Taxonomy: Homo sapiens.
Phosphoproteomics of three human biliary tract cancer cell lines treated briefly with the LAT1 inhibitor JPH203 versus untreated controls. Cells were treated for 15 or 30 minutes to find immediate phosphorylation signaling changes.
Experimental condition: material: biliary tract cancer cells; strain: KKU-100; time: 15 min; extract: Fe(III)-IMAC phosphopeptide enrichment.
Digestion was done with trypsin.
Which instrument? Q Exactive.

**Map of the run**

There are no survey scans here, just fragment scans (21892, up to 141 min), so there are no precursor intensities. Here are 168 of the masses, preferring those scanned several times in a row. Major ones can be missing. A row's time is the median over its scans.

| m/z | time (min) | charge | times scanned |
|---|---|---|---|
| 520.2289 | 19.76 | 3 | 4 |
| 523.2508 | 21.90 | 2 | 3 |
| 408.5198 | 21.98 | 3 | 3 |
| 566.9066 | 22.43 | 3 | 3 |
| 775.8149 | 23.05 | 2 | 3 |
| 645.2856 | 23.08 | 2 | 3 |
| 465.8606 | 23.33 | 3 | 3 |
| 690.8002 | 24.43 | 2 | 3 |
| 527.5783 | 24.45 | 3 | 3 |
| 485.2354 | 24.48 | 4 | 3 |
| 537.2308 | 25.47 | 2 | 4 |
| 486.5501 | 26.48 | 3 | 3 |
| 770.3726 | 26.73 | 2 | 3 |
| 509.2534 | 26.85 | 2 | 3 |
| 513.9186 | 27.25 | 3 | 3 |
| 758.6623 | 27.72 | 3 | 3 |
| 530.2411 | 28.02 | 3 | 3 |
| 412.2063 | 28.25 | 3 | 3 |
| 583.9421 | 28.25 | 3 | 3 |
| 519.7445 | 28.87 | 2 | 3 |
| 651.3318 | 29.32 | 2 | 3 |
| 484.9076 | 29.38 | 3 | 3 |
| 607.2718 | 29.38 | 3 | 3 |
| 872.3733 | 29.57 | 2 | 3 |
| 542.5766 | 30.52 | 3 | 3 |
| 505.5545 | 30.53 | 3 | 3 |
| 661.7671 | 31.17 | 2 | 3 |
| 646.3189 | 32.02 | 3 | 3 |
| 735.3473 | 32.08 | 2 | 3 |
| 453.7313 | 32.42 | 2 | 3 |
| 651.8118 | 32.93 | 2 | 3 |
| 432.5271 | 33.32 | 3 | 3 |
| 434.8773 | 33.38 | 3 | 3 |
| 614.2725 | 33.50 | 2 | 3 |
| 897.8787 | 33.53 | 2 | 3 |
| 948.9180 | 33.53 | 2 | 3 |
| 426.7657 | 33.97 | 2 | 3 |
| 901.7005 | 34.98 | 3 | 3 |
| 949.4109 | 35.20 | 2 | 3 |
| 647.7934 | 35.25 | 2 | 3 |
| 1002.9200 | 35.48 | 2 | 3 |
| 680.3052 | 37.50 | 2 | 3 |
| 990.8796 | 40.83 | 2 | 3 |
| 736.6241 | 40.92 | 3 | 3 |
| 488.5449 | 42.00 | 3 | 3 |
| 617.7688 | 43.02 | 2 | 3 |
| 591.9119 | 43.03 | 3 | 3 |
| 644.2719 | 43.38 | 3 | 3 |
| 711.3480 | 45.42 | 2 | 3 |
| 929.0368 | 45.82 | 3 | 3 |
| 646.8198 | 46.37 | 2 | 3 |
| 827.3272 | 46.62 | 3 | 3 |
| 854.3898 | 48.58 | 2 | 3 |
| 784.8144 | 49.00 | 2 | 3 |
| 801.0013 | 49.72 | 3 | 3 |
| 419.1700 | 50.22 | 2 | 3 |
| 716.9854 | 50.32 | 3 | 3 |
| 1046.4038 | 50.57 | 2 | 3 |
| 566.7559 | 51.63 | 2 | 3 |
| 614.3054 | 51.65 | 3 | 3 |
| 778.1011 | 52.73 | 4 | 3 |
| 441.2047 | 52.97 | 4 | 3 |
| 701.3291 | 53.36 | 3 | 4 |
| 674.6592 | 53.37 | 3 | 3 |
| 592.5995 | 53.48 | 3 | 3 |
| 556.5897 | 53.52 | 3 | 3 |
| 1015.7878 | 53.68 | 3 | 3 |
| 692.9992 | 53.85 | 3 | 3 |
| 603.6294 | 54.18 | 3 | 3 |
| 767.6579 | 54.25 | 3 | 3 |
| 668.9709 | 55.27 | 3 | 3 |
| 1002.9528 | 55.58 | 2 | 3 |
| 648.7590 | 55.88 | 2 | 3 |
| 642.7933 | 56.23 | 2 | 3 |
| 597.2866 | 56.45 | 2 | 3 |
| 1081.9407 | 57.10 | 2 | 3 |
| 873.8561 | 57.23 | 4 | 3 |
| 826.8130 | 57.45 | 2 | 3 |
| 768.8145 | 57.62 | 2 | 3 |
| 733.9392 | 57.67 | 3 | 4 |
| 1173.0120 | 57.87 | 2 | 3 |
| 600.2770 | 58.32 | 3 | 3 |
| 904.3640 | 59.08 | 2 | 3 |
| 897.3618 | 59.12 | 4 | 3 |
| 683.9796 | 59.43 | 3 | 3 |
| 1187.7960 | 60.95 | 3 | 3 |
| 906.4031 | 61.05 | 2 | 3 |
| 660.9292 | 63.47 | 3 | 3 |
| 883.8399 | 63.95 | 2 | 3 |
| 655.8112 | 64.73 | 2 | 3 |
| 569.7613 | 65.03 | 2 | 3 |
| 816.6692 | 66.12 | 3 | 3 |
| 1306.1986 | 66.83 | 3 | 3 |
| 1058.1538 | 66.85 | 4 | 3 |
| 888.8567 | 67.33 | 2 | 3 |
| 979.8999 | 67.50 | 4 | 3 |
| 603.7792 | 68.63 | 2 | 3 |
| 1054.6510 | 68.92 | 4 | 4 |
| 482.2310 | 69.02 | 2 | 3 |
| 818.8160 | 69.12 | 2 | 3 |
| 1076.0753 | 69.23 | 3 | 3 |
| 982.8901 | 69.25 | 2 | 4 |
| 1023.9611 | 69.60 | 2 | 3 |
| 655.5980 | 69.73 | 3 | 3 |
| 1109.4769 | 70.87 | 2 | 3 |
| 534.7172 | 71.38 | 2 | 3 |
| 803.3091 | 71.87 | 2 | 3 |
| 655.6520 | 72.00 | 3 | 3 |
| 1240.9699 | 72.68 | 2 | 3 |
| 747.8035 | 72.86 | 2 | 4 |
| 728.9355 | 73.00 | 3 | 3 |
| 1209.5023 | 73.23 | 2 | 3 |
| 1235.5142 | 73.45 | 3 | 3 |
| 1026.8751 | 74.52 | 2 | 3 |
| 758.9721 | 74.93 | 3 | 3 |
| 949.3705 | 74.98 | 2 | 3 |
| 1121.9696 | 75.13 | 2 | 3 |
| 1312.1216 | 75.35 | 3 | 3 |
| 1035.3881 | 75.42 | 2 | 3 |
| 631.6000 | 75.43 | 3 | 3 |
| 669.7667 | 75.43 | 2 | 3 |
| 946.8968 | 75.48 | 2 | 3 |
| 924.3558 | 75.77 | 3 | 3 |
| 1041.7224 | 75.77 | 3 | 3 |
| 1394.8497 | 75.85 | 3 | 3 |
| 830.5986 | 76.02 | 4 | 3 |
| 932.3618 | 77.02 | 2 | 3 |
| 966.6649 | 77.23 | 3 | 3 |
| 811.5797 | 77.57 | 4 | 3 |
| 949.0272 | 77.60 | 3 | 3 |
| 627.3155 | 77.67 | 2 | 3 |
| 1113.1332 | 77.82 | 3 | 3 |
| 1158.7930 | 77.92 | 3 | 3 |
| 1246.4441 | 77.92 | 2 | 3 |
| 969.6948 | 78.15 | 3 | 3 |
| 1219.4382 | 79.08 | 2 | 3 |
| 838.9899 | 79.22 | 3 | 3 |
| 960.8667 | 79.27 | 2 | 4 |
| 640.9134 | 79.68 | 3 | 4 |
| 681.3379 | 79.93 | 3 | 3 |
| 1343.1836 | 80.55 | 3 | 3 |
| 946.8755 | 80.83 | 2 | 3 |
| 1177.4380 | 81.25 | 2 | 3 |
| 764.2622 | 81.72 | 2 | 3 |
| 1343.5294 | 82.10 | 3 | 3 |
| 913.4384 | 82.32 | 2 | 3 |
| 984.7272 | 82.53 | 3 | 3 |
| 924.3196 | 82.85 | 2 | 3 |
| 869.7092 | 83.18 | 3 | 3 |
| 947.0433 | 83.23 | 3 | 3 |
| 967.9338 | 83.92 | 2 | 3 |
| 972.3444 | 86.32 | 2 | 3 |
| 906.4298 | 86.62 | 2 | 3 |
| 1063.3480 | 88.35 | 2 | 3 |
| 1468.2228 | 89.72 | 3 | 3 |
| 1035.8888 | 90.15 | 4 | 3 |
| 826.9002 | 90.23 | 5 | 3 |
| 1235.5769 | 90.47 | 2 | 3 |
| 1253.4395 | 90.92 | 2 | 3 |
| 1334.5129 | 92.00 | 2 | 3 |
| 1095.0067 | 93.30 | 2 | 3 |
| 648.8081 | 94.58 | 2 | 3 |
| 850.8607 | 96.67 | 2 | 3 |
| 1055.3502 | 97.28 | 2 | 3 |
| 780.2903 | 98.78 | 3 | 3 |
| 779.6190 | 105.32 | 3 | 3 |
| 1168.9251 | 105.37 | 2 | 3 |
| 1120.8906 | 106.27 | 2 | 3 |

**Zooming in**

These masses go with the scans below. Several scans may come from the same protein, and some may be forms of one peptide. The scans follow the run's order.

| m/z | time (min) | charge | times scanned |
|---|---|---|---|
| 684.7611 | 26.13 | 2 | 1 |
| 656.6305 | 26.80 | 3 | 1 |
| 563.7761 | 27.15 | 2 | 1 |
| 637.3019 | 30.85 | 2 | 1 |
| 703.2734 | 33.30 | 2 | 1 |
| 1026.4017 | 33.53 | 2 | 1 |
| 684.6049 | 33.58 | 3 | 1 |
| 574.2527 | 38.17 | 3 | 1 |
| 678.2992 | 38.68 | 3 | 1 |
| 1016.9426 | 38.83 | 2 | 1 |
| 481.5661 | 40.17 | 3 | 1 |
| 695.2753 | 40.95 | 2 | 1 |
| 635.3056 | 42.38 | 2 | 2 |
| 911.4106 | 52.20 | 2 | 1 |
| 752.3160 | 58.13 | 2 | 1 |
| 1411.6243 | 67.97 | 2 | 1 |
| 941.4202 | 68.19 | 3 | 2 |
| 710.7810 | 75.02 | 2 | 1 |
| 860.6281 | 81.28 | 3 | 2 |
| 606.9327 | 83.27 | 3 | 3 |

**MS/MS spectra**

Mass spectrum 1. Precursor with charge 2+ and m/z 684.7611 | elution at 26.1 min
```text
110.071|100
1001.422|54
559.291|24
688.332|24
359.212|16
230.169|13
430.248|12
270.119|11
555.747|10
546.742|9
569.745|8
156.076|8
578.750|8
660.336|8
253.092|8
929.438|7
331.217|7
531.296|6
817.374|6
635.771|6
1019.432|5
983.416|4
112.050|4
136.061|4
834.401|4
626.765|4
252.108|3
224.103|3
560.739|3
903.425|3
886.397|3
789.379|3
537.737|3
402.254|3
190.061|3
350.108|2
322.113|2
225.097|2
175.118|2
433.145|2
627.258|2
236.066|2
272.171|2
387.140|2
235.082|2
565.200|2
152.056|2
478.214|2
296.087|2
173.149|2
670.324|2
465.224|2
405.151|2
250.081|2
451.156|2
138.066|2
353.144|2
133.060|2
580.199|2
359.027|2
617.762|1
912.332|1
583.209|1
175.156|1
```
Sequence: (tmt)-EAEEES(ph)DHN, secure
Fragment assignments: 133.060 y1; 270.119 y2; 359.212 b1; 430.248 b2; 559.291 b3; 688.332 b4; 817.374 b5; 252.108 y2-H2O; 253.092 y2-NH3; 583.209 y5-H3PO4; 912.332 y8-H3PO4; 670.324 b4-H2O; 886.397 b6-H3PO4; 1001.422 b7-H3PO4; 569.745 b8-H3PO4^2; 331.217 a1; 402.254 a2; 531.296 a3; 660.336 a4; 789.379 a5; 635.771 precursor-H3PO4^2; 110.071 H immonium; 230.169 whole tag

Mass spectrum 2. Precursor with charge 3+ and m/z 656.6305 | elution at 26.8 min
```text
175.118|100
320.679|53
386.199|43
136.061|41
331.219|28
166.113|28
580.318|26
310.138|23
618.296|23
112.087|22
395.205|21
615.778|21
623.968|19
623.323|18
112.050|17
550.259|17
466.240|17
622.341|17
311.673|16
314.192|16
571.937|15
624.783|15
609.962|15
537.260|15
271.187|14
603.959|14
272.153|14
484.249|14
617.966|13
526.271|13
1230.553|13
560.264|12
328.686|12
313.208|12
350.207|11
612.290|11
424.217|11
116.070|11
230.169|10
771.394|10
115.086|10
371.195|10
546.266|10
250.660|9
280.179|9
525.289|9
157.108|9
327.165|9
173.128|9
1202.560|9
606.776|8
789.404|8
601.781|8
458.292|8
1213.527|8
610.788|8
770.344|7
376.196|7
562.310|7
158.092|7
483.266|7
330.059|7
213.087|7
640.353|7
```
Sequence: (tmt)-NRSS(ph)DGGSEEPPDRR, uncertain / (tmt)-NRS(ph)SDGGSEEPPDRR, uncertain
The doubt is over which residue is modified.
Fragment assignments (first sequence): 175.118 y1; 331.219 y2; 166.113 y2^2; 272.153 y4^2; 640.353 y5; 320.679 y5^2; 550.259 y10^2; 250.660 b2^2; 157.108 y1-H2O; 158.092 y1-NH3; 313.208 y2-H2O; 314.192 y2-NH3; 525.289 y4-H2O; 526.271 y4-NH3; 622.341 y5-H2O; 623.323 y5-NH3; 311.673 y5-H2O^2; 376.196 y6-H2O^2; 328.686 b4-H3PO4^2; 771.394 b5-H3PO4; 386.199 b5-H3PO4^2; 1230.553 b10-H3PO4; 615.778 b10-H3PO4^2; 770.344 b13-H3PO4^2; 623.968 precursor-H3PO4^3; 213.087 int. PD; 310.138 int. PPD; 466.240 int. PPDR; 112.087 R-NH3 immonium; 230.169 whole tag

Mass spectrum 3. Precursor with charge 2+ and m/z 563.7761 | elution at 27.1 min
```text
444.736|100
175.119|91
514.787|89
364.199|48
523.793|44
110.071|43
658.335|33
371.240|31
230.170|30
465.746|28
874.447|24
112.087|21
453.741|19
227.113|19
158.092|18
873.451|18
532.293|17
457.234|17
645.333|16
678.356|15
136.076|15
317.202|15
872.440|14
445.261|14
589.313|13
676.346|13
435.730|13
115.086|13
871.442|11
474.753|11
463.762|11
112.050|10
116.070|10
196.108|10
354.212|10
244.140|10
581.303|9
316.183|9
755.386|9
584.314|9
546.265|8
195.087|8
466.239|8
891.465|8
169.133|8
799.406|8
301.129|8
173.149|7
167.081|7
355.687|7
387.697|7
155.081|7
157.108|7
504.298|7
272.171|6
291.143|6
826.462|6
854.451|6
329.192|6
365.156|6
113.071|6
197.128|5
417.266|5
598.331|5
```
Sequence: (tmt)-SQSGS(ph)PVR, secure
Fragment assignments: 175.119 y1; 371.240 y3; 317.202 b1; 445.261 b2; 532.293 b3; 589.313 b4; 157.108 y1-H2O; 158.092 y1-NH3; 354.212 y3-NH3; 584.314 y6-H3PO4; 658.335 b5-H3PO4; 755.386 b6-H3PO4; 854.451 b7-H3PO4; 417.266 a2; 504.298 a3; 514.787 precursor-H3PO4^2; 112.087 R-NH3 immonium; 230.170 whole tag

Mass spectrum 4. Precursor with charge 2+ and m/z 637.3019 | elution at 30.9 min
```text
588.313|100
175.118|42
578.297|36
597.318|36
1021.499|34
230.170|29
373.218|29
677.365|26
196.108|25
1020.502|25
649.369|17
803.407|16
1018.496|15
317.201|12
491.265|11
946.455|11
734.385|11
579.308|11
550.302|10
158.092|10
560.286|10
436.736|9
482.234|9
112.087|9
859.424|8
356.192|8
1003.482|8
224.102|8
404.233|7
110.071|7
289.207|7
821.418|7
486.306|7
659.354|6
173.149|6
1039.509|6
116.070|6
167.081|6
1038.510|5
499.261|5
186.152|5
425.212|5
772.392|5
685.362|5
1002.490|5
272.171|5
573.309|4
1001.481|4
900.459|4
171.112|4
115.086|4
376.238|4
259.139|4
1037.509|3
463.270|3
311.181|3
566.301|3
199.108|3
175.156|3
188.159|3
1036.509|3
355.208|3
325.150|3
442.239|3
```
Sequence: (tmt)-SSSSVGS(ph)PTR, secure
Fragment assignments: 175.118 y1; 373.218 y3; 317.201 b1; 404.233 b2; 491.265 b3; 578.297 b4; 677.365 b5; 734.385 b6; 158.092 y1-NH3; 259.139 y2-NH3; 355.208 y3-H2O; 356.192 y3-NH3; 442.239 y4-H3PO4; 499.261 y5-H3PO4; 685.362 y7-H3PO4; 772.392 y8-H3PO4; 859.424 y9-H3PO4; 560.286 b4-H2O; 659.354 b5-H2O; 803.407 b7-H3PO4; 900.459 b8-H3PO4; 289.207 a1; 376.238 a2; 463.270 a3; 550.302 a4; 649.369 a5; 588.313 precursor-H3PO4^2; 171.112 int. PT-CO; 199.108 int. PT; 112.087 R-NH3 immonium; 230.170 whole tag

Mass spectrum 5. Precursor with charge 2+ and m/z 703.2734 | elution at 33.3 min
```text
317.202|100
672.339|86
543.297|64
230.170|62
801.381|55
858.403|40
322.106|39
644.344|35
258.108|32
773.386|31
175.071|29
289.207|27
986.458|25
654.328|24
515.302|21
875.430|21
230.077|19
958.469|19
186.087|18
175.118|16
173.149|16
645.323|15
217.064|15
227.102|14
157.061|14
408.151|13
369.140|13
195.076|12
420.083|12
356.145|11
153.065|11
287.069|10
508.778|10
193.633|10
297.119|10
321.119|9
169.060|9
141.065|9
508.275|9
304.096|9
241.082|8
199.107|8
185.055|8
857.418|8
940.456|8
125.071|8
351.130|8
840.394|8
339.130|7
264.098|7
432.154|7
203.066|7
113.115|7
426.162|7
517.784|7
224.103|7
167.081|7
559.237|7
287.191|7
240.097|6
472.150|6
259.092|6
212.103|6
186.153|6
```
Sequence: (tmt)-SPEEEGQM(ox)S(ph)S, favoured / (tmt)-SPEEEGQM(ox)SS(ph), outside chance
The doubt is over which residue is modified.
Fragment assignments (first sequence): 420.083 y3; 317.202 b1; 543.297 b3; 672.339 b4; 801.381 b5; 858.403 b6; 986.458 b7; 175.071 y2-H3PO4; 322.106 y3-H3PO4; 654.328 b4-H2O; 840.394 b6-H2O; 289.207 a1; 515.302 a3; 644.344 a4; 773.386 a5; 958.469 a7; 186.087 int. GQ; 199.107 int. PE-CO; 227.102 int. PE; 241.082 int. EE-H2O; 259.092 int. EE; 356.145 int. PEE; 230.170 whole tag

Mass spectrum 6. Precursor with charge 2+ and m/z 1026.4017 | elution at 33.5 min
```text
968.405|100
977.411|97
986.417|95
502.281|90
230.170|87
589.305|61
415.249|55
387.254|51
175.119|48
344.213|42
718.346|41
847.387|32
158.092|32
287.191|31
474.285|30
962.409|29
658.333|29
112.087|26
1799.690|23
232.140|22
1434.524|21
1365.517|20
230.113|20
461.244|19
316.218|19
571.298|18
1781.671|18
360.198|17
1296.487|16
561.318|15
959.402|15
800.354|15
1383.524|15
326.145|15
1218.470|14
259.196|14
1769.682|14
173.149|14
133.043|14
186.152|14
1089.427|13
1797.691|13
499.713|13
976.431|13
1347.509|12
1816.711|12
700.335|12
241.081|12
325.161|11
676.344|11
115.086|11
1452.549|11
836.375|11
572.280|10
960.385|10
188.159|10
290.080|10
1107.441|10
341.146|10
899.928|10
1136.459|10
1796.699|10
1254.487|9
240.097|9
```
Sequence: (tmt)-GGASS(ph)SC(cam)C(cam)EEEQTQGR, secure
Fragment assignments: 175.119 y1; 232.140 y2; 360.198 y3; 461.244 y4; 589.305 y5; 718.346 y6; 847.387 y7; 976.431 y8; 1136.459 y9; 1296.487 y10; 1383.524 y11; 287.191 b1; 344.213 b2; 415.249 b3; 502.281 b4; 158.092 y1-NH3; 572.280 y5-NH3; 700.335 y6-H2O; 959.402 y8-NH3; 1452.549 y12-H3PO4; 571.298 b5-H3PO4; 658.333 b6-H3PO4; 1107.441 b9-H3PO4; 1365.517 b11-H3PO4; 259.196 a1; 316.218 a2; 387.254 a3; 474.285 a4; 977.411 precursor-H3PO4^2; 230.113 int. QT; 290.080 int. C(cam)E; 112.087 R-NH3 immonium; 133.043 C(cam) immonium; 230.170 whole tag

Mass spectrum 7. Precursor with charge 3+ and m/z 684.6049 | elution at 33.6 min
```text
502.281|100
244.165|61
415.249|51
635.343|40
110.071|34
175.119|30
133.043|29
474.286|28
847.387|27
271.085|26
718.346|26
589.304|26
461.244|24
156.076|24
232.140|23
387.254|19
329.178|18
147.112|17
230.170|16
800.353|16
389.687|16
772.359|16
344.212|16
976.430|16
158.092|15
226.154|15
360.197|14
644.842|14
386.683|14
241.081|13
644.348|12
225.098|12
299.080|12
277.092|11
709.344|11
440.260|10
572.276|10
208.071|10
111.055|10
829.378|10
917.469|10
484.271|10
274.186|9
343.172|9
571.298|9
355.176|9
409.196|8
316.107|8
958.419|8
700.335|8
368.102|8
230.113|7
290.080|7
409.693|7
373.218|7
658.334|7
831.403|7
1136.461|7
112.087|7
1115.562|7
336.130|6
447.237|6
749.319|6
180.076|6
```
Same neutral mass as scan 6, at another charge and at about the same time. Recurring here: scan 6's y2, y3, y4, y5, y6, y7, y8 and y9.
Sequence: (tmt)-GGASS(ph)SC(cam)C(cam)EEEQTQGR, uncertain / (tmt)-GGASSS(ph)C(cam)C(cam)EEEQTQGR, uncertain
The doubt is over which residue is modified.
Fragment assignments (first sequence): 175.119 y1; 232.140 y2; 360.197 y3; 461.244 y4; 589.304 y5; 718.346 y6; 847.387 y7; 976.430 y8; 1136.461 y9; 344.212 b2; 415.249 b3; 502.281 b4; 158.092 y1-NH3; 343.172 y3-NH3; 572.276 y5-NH3; 700.335 y6-H2O; 829.378 y7-H2O; 958.419 y8-H2O; 484.271 b4-H2O; 571.298 b5-H3PO4; 658.334 b6-H3PO4; 387.254 a3; 474.286 a4; 230.113 int. QT; 290.080 int. C(cam)E; 112.087 R-NH3 immonium; 133.043 C(cam) immonium; 230.170 whole tag

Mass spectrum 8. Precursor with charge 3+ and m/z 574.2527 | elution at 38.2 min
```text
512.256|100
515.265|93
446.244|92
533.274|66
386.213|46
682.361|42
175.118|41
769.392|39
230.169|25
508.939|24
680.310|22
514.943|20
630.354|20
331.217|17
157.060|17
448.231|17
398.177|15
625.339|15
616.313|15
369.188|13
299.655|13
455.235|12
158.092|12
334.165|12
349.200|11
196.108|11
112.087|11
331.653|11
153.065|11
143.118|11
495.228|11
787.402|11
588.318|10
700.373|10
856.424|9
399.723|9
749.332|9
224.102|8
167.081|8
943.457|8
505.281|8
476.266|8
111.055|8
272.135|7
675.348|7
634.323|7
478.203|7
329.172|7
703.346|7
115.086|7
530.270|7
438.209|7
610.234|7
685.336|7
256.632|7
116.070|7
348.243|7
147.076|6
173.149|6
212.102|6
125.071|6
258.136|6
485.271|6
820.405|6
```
Sequence: (tmt)-TN(deam)S(ph)M(ox)SSSGLGSPNR, uncertain / (tmt)-TNSM(ox)SSSGLGS(ph)PNR picked at isotope +1, outside chance
Fragment assignments (first sequence): 175.118 y1; 386.213 y3; 530.270 y5; 700.373 y7; 787.402 y8; 331.217 b1; 446.244 b2; 158.092 y1-NH3; 272.135 y2-NH3; 369.188 y3-NH3; 455.235 y4-H2O; 512.256 y5-H2O; 256.632 y5-H2O^2; 625.339 y6-H2O; 682.361 y7-H2O; 769.392 y8-H2O; 856.424 y9-H2O; 943.457 y10-H2O; 515.265 b3-H3PO4; 749.332 b5-H3PO4; 212.102 int. PN; 112.087 R-NH3 immonium; 230.169 whole tag

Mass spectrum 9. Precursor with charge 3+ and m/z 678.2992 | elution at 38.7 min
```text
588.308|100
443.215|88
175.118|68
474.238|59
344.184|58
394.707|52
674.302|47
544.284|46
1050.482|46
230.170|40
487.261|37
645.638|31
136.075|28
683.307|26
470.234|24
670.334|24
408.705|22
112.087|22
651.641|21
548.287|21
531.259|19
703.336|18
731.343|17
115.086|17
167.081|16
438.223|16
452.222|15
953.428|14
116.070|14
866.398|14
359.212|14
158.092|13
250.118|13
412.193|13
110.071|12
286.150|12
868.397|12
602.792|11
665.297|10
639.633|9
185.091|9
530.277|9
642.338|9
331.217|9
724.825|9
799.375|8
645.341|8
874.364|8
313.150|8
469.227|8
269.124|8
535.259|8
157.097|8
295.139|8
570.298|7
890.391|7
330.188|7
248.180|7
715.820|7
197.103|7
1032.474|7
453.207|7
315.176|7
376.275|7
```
Sequence: (tmt)-EDGRES(ph)PSYDTPSQR, secure
Fragment assignments: 175.118 y1; 487.261 y4; 588.308 y5; 703.336 y6; 866.398 y7; 953.428 y8; 1050.482 y9; 359.212 b1; 474.238 b2; 531.259 b3; 344.184 b4^2; 408.705 b5^2; 158.092 y1-NH3; 286.150 y2-NH3; 470.234 y4-NH3; 570.298 y5-H2O; 1032.474 y9-H2O; 731.343 y13-H3PO4^2; 670.334 b4-NH3; 799.375 b5-NH3; 443.215 b6-H3PO4^2; 535.259 b8-H3PO4^2; 674.302 b10-H3PO4^2; 724.825 b11-H3PO4^2; 331.217 a1; 645.638 precursor-H3PO4^3; 157.097 int. PS-CO; 167.081 int. PS-H2O; 185.091 int. PS; 295.139 int. PSQ-H2O; 313.150 int. PSQ; 112.087 R-NH3 immonium; 136.075 Y immonium; 230.170 whole tag

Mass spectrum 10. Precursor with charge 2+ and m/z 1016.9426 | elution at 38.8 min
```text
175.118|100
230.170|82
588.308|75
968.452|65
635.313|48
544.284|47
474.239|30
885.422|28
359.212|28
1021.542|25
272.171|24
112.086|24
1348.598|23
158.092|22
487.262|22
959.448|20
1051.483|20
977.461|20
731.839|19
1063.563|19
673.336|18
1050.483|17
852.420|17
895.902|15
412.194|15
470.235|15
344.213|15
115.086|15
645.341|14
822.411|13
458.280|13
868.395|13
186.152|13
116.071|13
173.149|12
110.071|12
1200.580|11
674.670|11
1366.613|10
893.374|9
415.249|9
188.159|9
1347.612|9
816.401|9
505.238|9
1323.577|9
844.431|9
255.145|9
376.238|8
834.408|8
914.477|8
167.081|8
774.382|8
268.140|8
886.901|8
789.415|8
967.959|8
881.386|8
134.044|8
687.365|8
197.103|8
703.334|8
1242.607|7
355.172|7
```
Same neutral mass as scan 9, in a different charge state and at about the same time. Recurring here: that scan's b1, b2, y1, y4, y5, y6 and y9.
Sequence: (tmt)-EDGRES(ph)PSYDTPSQR, secure
Fragment assignments: 175.118 y1; 487.262 y4; 588.308 y5; 703.334 y6; 1050.483 y9; 359.212 b1; 474.239 b2; 687.365 b4; 816.401 b5; 158.092 y1-NH3; 470.235 y4-NH3; 885.422 b6-H3PO4; 967.959 precursor-H3PO4^2; 112.086 R-NH3 immonium; 230.170 whole tag; 1051.483 y9 isotope

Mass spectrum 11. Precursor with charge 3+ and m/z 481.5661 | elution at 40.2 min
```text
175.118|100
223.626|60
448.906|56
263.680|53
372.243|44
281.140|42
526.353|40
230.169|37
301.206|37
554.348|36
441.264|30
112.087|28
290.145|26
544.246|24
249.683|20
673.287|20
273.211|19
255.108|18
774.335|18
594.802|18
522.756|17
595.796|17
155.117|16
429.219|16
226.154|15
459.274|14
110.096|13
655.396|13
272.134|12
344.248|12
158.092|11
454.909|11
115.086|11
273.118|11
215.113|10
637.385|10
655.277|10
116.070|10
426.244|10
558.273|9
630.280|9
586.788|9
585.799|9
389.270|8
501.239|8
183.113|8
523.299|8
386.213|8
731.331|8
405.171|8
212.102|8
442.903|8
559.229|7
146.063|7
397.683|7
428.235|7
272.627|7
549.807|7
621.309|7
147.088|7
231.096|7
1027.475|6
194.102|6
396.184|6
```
Sequence: (tmt)-AAS(ph)LTEDRDR, probable
Fragment assignments: 175.118 y1; 290.145 y2; 223.626 y3^2; 281.140 y4^2; 396.184 y6^2; 301.206 b1; 372.243 b2; 158.092 y1-NH3; 272.134 y2-H2O; 273.118 y2-NH3; 428.235 y3-H2O; 429.219 y3-NH3; 215.113 y3-NH3^2; 544.246 y4-NH3; 272.627 y4-NH3^2; 673.287 y5-NH3; 774.335 y6-NH3; 522.756 y9-H3PO4^2; 441.264 b3-H3PO4; 554.348 b4-H3PO4; 655.396 b5-H3PO4; 585.799 b9-H3PO4^2; 273.211 a1; 344.248 a2; 448.906 precursor-H3PO4^3; 231.096 int. TE; 112.087 R-NH3 immonium; 230.169 whole tag

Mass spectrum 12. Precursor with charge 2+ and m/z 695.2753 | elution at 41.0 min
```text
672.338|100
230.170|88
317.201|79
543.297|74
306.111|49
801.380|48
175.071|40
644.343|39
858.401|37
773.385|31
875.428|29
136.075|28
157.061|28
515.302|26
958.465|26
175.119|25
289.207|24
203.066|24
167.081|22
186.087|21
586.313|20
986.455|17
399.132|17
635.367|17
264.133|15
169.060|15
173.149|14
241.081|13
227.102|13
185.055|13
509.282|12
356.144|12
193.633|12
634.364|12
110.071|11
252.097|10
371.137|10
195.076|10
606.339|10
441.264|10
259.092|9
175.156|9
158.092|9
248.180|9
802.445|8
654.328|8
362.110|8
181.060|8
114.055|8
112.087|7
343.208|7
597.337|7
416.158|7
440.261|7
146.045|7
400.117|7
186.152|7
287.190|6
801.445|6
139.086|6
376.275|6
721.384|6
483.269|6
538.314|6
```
Sequence: (tmt)-SPEEEGQMS(ph)S, favoured / (tmt)-SPEEEGQMSS(ph), outside chance
The doubt is over which residue is modified.
Fragment assignments (first sequence): 317.201 b1; 543.297 b3; 672.338 b4; 801.380 b5; 858.401 b6; 986.455 b7; 175.071 y2-H3PO4; 306.111 y3-H3PO4; 654.328 b4-H2O; 289.207 a1; 515.302 a3; 644.343 a4; 773.385 a5; 958.465 a7; 356.144 int. PEE; 230.170 whole tag

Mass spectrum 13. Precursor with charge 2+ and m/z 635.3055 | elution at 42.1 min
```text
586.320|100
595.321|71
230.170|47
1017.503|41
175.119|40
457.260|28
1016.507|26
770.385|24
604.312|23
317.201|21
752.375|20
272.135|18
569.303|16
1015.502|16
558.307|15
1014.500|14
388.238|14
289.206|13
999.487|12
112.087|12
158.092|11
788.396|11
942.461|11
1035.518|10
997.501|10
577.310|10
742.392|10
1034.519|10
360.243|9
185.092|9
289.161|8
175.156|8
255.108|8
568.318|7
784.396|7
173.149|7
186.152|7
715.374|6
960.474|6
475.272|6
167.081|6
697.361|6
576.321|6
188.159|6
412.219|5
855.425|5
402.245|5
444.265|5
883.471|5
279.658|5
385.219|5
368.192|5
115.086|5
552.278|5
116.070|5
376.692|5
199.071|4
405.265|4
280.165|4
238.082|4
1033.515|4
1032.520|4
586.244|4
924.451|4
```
Sequence: (tmt)-SAS(ph)EPSLNR, uncertain / (tmt)-SASEPS(ph)LNR, uncertain
The doubt is over which residue is modified.
Fragment assignments (first sequence): 175.119 y1; 289.161 y2; 402.245 y3; 715.374 y6; 317.201 b1; 388.238 b2; 158.092 y1-NH3; 272.135 y2-NH3; 385.219 y3-NH3; 568.318 y5-H2O; 569.303 y5-NH3; 697.361 y6-H2O; 784.396 y7-H3PO4; 855.425 y8-H3PO4; 457.260 b3-H3PO4; 770.385 b6-H3PO4; 883.471 b7-H3PO4; 289.206 a1; 360.243 a2; 167.081 int. PS-H2O; 185.092 int. PS; 412.219 int. PSLN; 112.087 R-NH3 immonium; 230.170 whole tag

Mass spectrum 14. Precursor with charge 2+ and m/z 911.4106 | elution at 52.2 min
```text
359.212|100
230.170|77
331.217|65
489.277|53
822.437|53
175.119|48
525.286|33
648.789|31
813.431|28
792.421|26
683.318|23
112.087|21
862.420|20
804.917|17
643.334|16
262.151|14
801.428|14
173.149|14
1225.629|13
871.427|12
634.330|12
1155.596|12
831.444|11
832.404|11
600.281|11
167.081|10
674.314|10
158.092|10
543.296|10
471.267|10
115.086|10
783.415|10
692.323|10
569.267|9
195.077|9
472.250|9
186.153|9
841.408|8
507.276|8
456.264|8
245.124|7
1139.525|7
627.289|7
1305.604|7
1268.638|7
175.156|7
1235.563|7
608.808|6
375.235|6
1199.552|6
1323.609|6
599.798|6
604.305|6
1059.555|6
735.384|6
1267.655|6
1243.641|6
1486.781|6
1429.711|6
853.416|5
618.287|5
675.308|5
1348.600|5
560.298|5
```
Sequence: (tmt)-EPS(ph)PVRY(ph)DNLSR, secure
Fragment assignments: 175.119 y1; 262.151 y2; 375.235 y3; 489.277 y4; 604.305 y5; 1199.552 y9; 600.281 y9^2; 359.212 b1; 456.264 b2; 158.092 y1-NH3; 245.124 y2-NH3; 471.267 y4-H2O; 472.250 y4-NH3; 683.318 y11-H3PO4^2; 525.286 b3-H3PO4; 1235.563 b8-H3PO4; 618.287 b8-H3PO4^2; 675.308 b9-H3PO4^2; 331.217 a1; 862.420 precursor-H3PO4^2; 112.087 R-NH3 immonium; 230.170 whole tag

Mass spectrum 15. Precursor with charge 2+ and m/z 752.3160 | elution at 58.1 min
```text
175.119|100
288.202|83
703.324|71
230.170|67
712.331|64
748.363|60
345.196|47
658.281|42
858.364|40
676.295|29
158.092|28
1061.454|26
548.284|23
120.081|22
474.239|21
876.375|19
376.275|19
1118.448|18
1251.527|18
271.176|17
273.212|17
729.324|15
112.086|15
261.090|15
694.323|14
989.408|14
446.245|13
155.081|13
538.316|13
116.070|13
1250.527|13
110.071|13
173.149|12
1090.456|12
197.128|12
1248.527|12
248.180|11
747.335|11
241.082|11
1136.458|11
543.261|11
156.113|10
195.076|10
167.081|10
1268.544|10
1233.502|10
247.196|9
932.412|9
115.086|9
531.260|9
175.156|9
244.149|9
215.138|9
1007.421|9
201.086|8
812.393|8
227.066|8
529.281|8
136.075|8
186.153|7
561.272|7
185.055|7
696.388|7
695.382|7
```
Sequence: (tmt)-DES(ph)DAEMELR, secure
Fragment assignments: 175.119 y1; 288.202 y2; 548.284 y4; 748.363 y6; 345.196 b1; 474.239 b2; 158.092 y1-NH3; 271.176 y2-NH3; 531.260 y4-NH3; 932.412 y8-H3PO4; 1061.454 y9-H3PO4; 543.261 b3-H3PO4; 658.281 b4-H3PO4; 729.324 b5-H3PO4; 858.364 b6-H3PO4; 989.408 b7-H3PO4; 1118.448 b8-H3PO4; 446.245 a2; 703.324 precursor-H3PO4^2; 201.086 int. AE; 261.090 int. EM; 112.086 R-NH3 immonium; 230.170 whole tag

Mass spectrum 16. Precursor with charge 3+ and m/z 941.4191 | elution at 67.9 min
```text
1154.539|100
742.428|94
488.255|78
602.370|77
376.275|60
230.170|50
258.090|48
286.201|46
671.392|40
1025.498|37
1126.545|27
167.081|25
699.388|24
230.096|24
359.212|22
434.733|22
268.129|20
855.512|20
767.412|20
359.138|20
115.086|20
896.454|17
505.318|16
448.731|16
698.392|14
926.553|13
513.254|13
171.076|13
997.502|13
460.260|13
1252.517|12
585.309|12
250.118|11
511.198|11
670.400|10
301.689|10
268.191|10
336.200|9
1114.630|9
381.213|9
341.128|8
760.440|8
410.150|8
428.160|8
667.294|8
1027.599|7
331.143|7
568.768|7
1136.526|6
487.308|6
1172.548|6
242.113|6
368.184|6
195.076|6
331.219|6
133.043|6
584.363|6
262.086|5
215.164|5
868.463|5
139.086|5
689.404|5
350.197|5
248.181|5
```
Sequence: (tmt)-EEPLS(ph)EEEPC(cam)TSTAIAS(ph)PEK(tmt), secure
Fragment assignments: 376.275 y1; 505.318 y2; 602.370 y3; 301.689 y3^2; 359.212 b1; 488.255 b2; 585.309 b3; 698.392 b4; 1252.517 b8; 487.308 y2-H2O; 584.363 y3-H2O; 671.392 y4-H3PO4; 336.200 y4-H3PO4^2; 742.428 y5-H3PO4; 855.512 y6-H3PO4; 926.553 y7-H3PO4; 1027.599 y8-H3PO4; 1114.630 y9-H3PO4; 767.412 b5-H3PO4; 896.454 b6-H3PO4; 1025.498 b7-H3PO4; 1154.539 b8-H3PO4; 331.219 a1; 460.260 a2; 670.400 a4; 230.096 int. PC(cam)-CO; 258.090 int. PC(cam); 262.086 int. C(cam)T; 341.128 int. PC(cam)T-H2O; 359.138 int. PC(cam)T; 133.043 C(cam) immonium; 230.170 whole tag

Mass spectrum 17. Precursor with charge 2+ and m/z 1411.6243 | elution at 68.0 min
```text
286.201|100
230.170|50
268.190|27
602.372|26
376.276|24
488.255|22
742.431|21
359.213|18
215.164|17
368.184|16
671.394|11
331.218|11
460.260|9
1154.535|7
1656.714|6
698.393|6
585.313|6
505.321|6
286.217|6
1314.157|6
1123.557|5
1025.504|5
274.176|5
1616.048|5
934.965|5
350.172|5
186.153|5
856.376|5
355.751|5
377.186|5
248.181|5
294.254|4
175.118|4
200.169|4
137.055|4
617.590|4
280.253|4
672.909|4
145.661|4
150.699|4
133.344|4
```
The same neutral mass as scan 16, in a different charge state and at about the same time. The peaks in common include that scan's b1, b2, b3, b4, y1, y2 and y3.
Sequence: (tmt)-EEPLS(ph)EEEPC(cam)TSTAIAS(ph)PEK(tmt), probable
Fragment assignments: 376.276 y1; 505.321 y2; 602.372 y3; 359.213 b1; 488.255 b2; 585.313 b3; 698.393 b4; 671.394 y4-H3PO4; 742.431 y5-H3PO4; 1025.504 b7-H3PO4; 1154.535 b8-H3PO4; 331.218 a1; 460.260 a2; 230.170 whole tag

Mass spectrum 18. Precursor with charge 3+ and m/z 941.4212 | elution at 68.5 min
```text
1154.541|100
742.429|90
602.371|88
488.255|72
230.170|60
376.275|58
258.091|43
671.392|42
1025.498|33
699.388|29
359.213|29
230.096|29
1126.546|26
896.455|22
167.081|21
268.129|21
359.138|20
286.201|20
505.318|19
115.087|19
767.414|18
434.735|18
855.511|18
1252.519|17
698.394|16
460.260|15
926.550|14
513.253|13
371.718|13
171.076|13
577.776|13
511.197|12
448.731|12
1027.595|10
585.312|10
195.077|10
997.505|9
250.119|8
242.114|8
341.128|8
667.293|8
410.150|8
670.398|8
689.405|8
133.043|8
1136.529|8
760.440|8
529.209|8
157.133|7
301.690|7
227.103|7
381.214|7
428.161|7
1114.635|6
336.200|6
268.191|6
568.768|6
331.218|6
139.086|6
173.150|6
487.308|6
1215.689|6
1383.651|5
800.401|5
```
Same precursor as scan 16. Recurring here: scan 16's b2, b3, b4, b8, y1, y2, y3 and y3^2.
Sequence: (tmt)-EEPLS(ph)EEEPC(cam)TSTAIAS(ph)PEK(tmt), secure
Fragment assignments: 376.275 y1; 505.318 y2; 602.371 y3; 301.690 y3^2; 359.213 b1; 488.255 b2; 585.312 b3; 698.394 b4; 1252.519 b8; 487.308 y2-H2O; 671.392 y4-H3PO4; 336.200 y4-H3PO4^2; 742.429 y5-H3PO4; 371.718 y5-H3PO4^2; 855.511 y6-H3PO4; 926.550 y7-H3PO4; 1027.595 y8-H3PO4; 1114.635 y9-H3PO4; 1215.689 y10-H3PO4; 767.414 b5-H3PO4; 896.455 b6-H3PO4; 1025.498 b7-H3PO4; 1154.541 b8-H3PO4; 331.218 a1; 460.260 a2; 670.398 a4; 227.103 int. EP; 230.096 int. PC(cam)-CO; 258.091 int. PC(cam); 341.128 int. PC(cam)T-H2O; 359.138 int. PC(cam)T; 133.043 C(cam) immonium; 230.170 whole tag

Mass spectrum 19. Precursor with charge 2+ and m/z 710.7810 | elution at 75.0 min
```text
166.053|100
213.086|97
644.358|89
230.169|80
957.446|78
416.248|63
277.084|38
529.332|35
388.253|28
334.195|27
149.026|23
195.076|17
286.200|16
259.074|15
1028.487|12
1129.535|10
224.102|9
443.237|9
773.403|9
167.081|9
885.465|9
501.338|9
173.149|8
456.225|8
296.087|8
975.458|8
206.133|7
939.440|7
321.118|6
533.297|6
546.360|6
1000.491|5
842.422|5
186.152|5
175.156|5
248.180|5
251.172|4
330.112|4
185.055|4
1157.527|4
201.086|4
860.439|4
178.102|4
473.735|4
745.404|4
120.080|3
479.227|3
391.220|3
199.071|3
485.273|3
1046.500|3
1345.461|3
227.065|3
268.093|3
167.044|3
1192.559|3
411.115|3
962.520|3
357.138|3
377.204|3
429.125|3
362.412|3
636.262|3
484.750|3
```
Sequence: (tmt)-WLDES(ph)DAEM(ox), secure
Fragment assignments: 166.053 y1; 416.248 b1; 529.332 b2; 644.358 b3; 773.403 b4; 277.084 y2-H2O; 842.422 b5-H3PO4; 957.446 b6-H3PO4; 1028.487 b7-H3PO4; 1157.527 b8-H3PO4; 388.253 a1; 501.338 a2; 745.404 a4; 201.086 int. AE; 230.169 whole tag

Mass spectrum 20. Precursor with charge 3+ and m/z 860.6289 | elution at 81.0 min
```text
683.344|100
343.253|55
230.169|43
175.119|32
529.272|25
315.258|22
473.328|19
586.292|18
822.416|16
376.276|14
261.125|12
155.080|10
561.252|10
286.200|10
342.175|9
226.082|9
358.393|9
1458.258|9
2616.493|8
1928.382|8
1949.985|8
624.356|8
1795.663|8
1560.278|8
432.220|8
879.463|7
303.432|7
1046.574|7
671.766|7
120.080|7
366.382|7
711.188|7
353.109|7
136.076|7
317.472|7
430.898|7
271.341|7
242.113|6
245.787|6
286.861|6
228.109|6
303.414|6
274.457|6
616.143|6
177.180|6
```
Sequence: (tmt)-LPS(ph)DT(ph)DDS(ph)DAS(ph)EDPGPGAER, favoured
Fragment assignments: 175.119 y1; 432.220 y4; 529.272 y5; 586.292 y6; 683.344 y7; 342.175 y7^2; 343.253 b1; 624.356 b4-H3PO4; 315.258 a1; 155.080 int. PG; 230.169 whole tag

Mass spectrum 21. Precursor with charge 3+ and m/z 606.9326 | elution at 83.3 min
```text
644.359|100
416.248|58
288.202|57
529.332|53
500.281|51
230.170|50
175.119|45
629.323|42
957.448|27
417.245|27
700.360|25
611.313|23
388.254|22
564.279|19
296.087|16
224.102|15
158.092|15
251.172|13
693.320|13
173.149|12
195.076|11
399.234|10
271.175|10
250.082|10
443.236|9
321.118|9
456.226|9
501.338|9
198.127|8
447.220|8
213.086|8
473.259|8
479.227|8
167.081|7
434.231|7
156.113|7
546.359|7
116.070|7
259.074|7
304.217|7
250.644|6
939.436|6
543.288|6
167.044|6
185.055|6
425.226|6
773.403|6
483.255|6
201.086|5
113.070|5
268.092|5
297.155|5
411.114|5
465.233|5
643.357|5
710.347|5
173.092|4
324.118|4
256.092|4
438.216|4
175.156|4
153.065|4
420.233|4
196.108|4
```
Against scan 19, this peptide measures about 398.23 Da heavier. The peaks in common include that scan's b1, b2, b3 and b4. Moved by the same mass: that scan's y1 to 564.279 (y4 here).
Sequence: (tmt)-WLDES(ph)DAEM(ox)ELR, secure
Fragment assignments: 175.119 y1; 288.202 y2; 417.245 y3; 564.279 y4; 693.320 y5; 416.248 b1; 529.332 b2; 644.359 b3; 773.403 b4; 158.092 y1-NH3; 271.175 y2-NH3; 399.234 y3-H2O; 500.281 y4-CH4SO; 629.323 y5-CH4SO; 700.360 y6-CH4SO; 957.448 b6-H3PO4; 388.254 a1; 501.338 a2; 173.092 int. AE-CO; 201.086 int. AE; 230.170 whole tag

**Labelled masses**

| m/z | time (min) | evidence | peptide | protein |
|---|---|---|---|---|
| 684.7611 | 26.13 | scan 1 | (tmt)-EAEEES(ph)DHN | EIF4G1 |
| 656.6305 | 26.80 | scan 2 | (tmt)-NRSS(ph)DGGSEEPPDRR (site uncertain) | TANC2 |
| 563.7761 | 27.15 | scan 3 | (tmt)-SQSGS(ph)PVR | TANC2 |
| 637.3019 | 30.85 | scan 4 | (tmt)-SSSSVGS(ph)PTR | TANC2 |
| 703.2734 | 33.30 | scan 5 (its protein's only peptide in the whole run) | (tmt)-SPEEEGQM(ox)S(ph)S (site uncertain) | SRSF8 (rests on one peptide) |
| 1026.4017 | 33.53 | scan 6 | (tmt)-GGASS(ph)SC(cam)C(cam)EEEQTQGR | TSR3 |
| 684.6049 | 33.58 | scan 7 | (tmt)-GGASS(ph)SC(cam)C(cam)EEEQTQGR (site uncertain) | TSR3 |
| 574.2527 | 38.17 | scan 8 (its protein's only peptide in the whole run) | (tmt)-TN(deam)S(ph)M(ox)SSSGLGSPNR (uncertain) | CNOT2, if the peptide is right (rests on one peptide) |
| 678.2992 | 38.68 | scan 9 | (tmt)-EDGRES(ph)PSYDTPSQR | SLC4A7 (or a close relative) |
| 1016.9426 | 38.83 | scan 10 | (tmt)-EDGRES(ph)PSYDTPSQR | SLC4A7 (or a close relative) |
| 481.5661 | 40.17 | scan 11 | (tmt)-AAS(ph)LTEDRDR | EIF4G1 |
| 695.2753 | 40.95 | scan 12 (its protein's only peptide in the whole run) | (tmt)-SPEEEGQMS(ph)S (site uncertain) | SRSF8 (rests on one peptide) |
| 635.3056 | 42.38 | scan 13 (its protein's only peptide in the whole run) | (tmt)-SAS(ph)EPSLNR (site uncertain) | BRAF (rests on one peptide) |
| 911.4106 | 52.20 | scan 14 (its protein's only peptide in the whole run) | (tmt)-EPS(ph)PVRY(ph)DNLSR | ZDHHC5 (or a close relative) (rests on one peptide) |
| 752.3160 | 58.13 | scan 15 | (tmt)-DES(ph)DAEMELR | HACD3 |
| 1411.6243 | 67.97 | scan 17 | (tmt)-EEPLS(ph)EEEPC(cam)TSTAIAS(ph)PEK(tmt) | NOP58 |
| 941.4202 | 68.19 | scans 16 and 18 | (tmt)-EEPLS(ph)EEEPC(cam)TSTAIAS(ph)PEK(tmt) | NOP58 |
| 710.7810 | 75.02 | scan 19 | (tmt)-WLDES(ph)DAEM(ox) | HACD3 |
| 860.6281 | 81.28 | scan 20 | (tmt)-LPS(ph)DT(ph)DDS(ph)DAS(ph)EDPGPGAER (uncertain) | TSR3, if the peptide is right |
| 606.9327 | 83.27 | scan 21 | (tmt)-WLDES(ph)DAEM(ox)ELR | HACD3 |

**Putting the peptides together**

- Scans 1 and 11: 2 peptides of Eukaryotic translation initiation factor 4 gamma 1 (EIF4G1, Q04637). These scans cover residues 1207-1216 and 1591-1599 of its 1599 residues.
- Scans 2, 3 and 4: 3 peptides of Protein TANC2 (TANC2, Q9HCD6). These scans cover residues 19-33, 1470-1479 and 1556-1563 of its 1990 residues.
- Scans 15, 19 and 21: 3 peptides of Very-long-chain (3R)-3-hydroxyacyl-CoA dehydratase 3 (HACD3, Q9P035). These scans cover residues 110-121 of its 362 residues.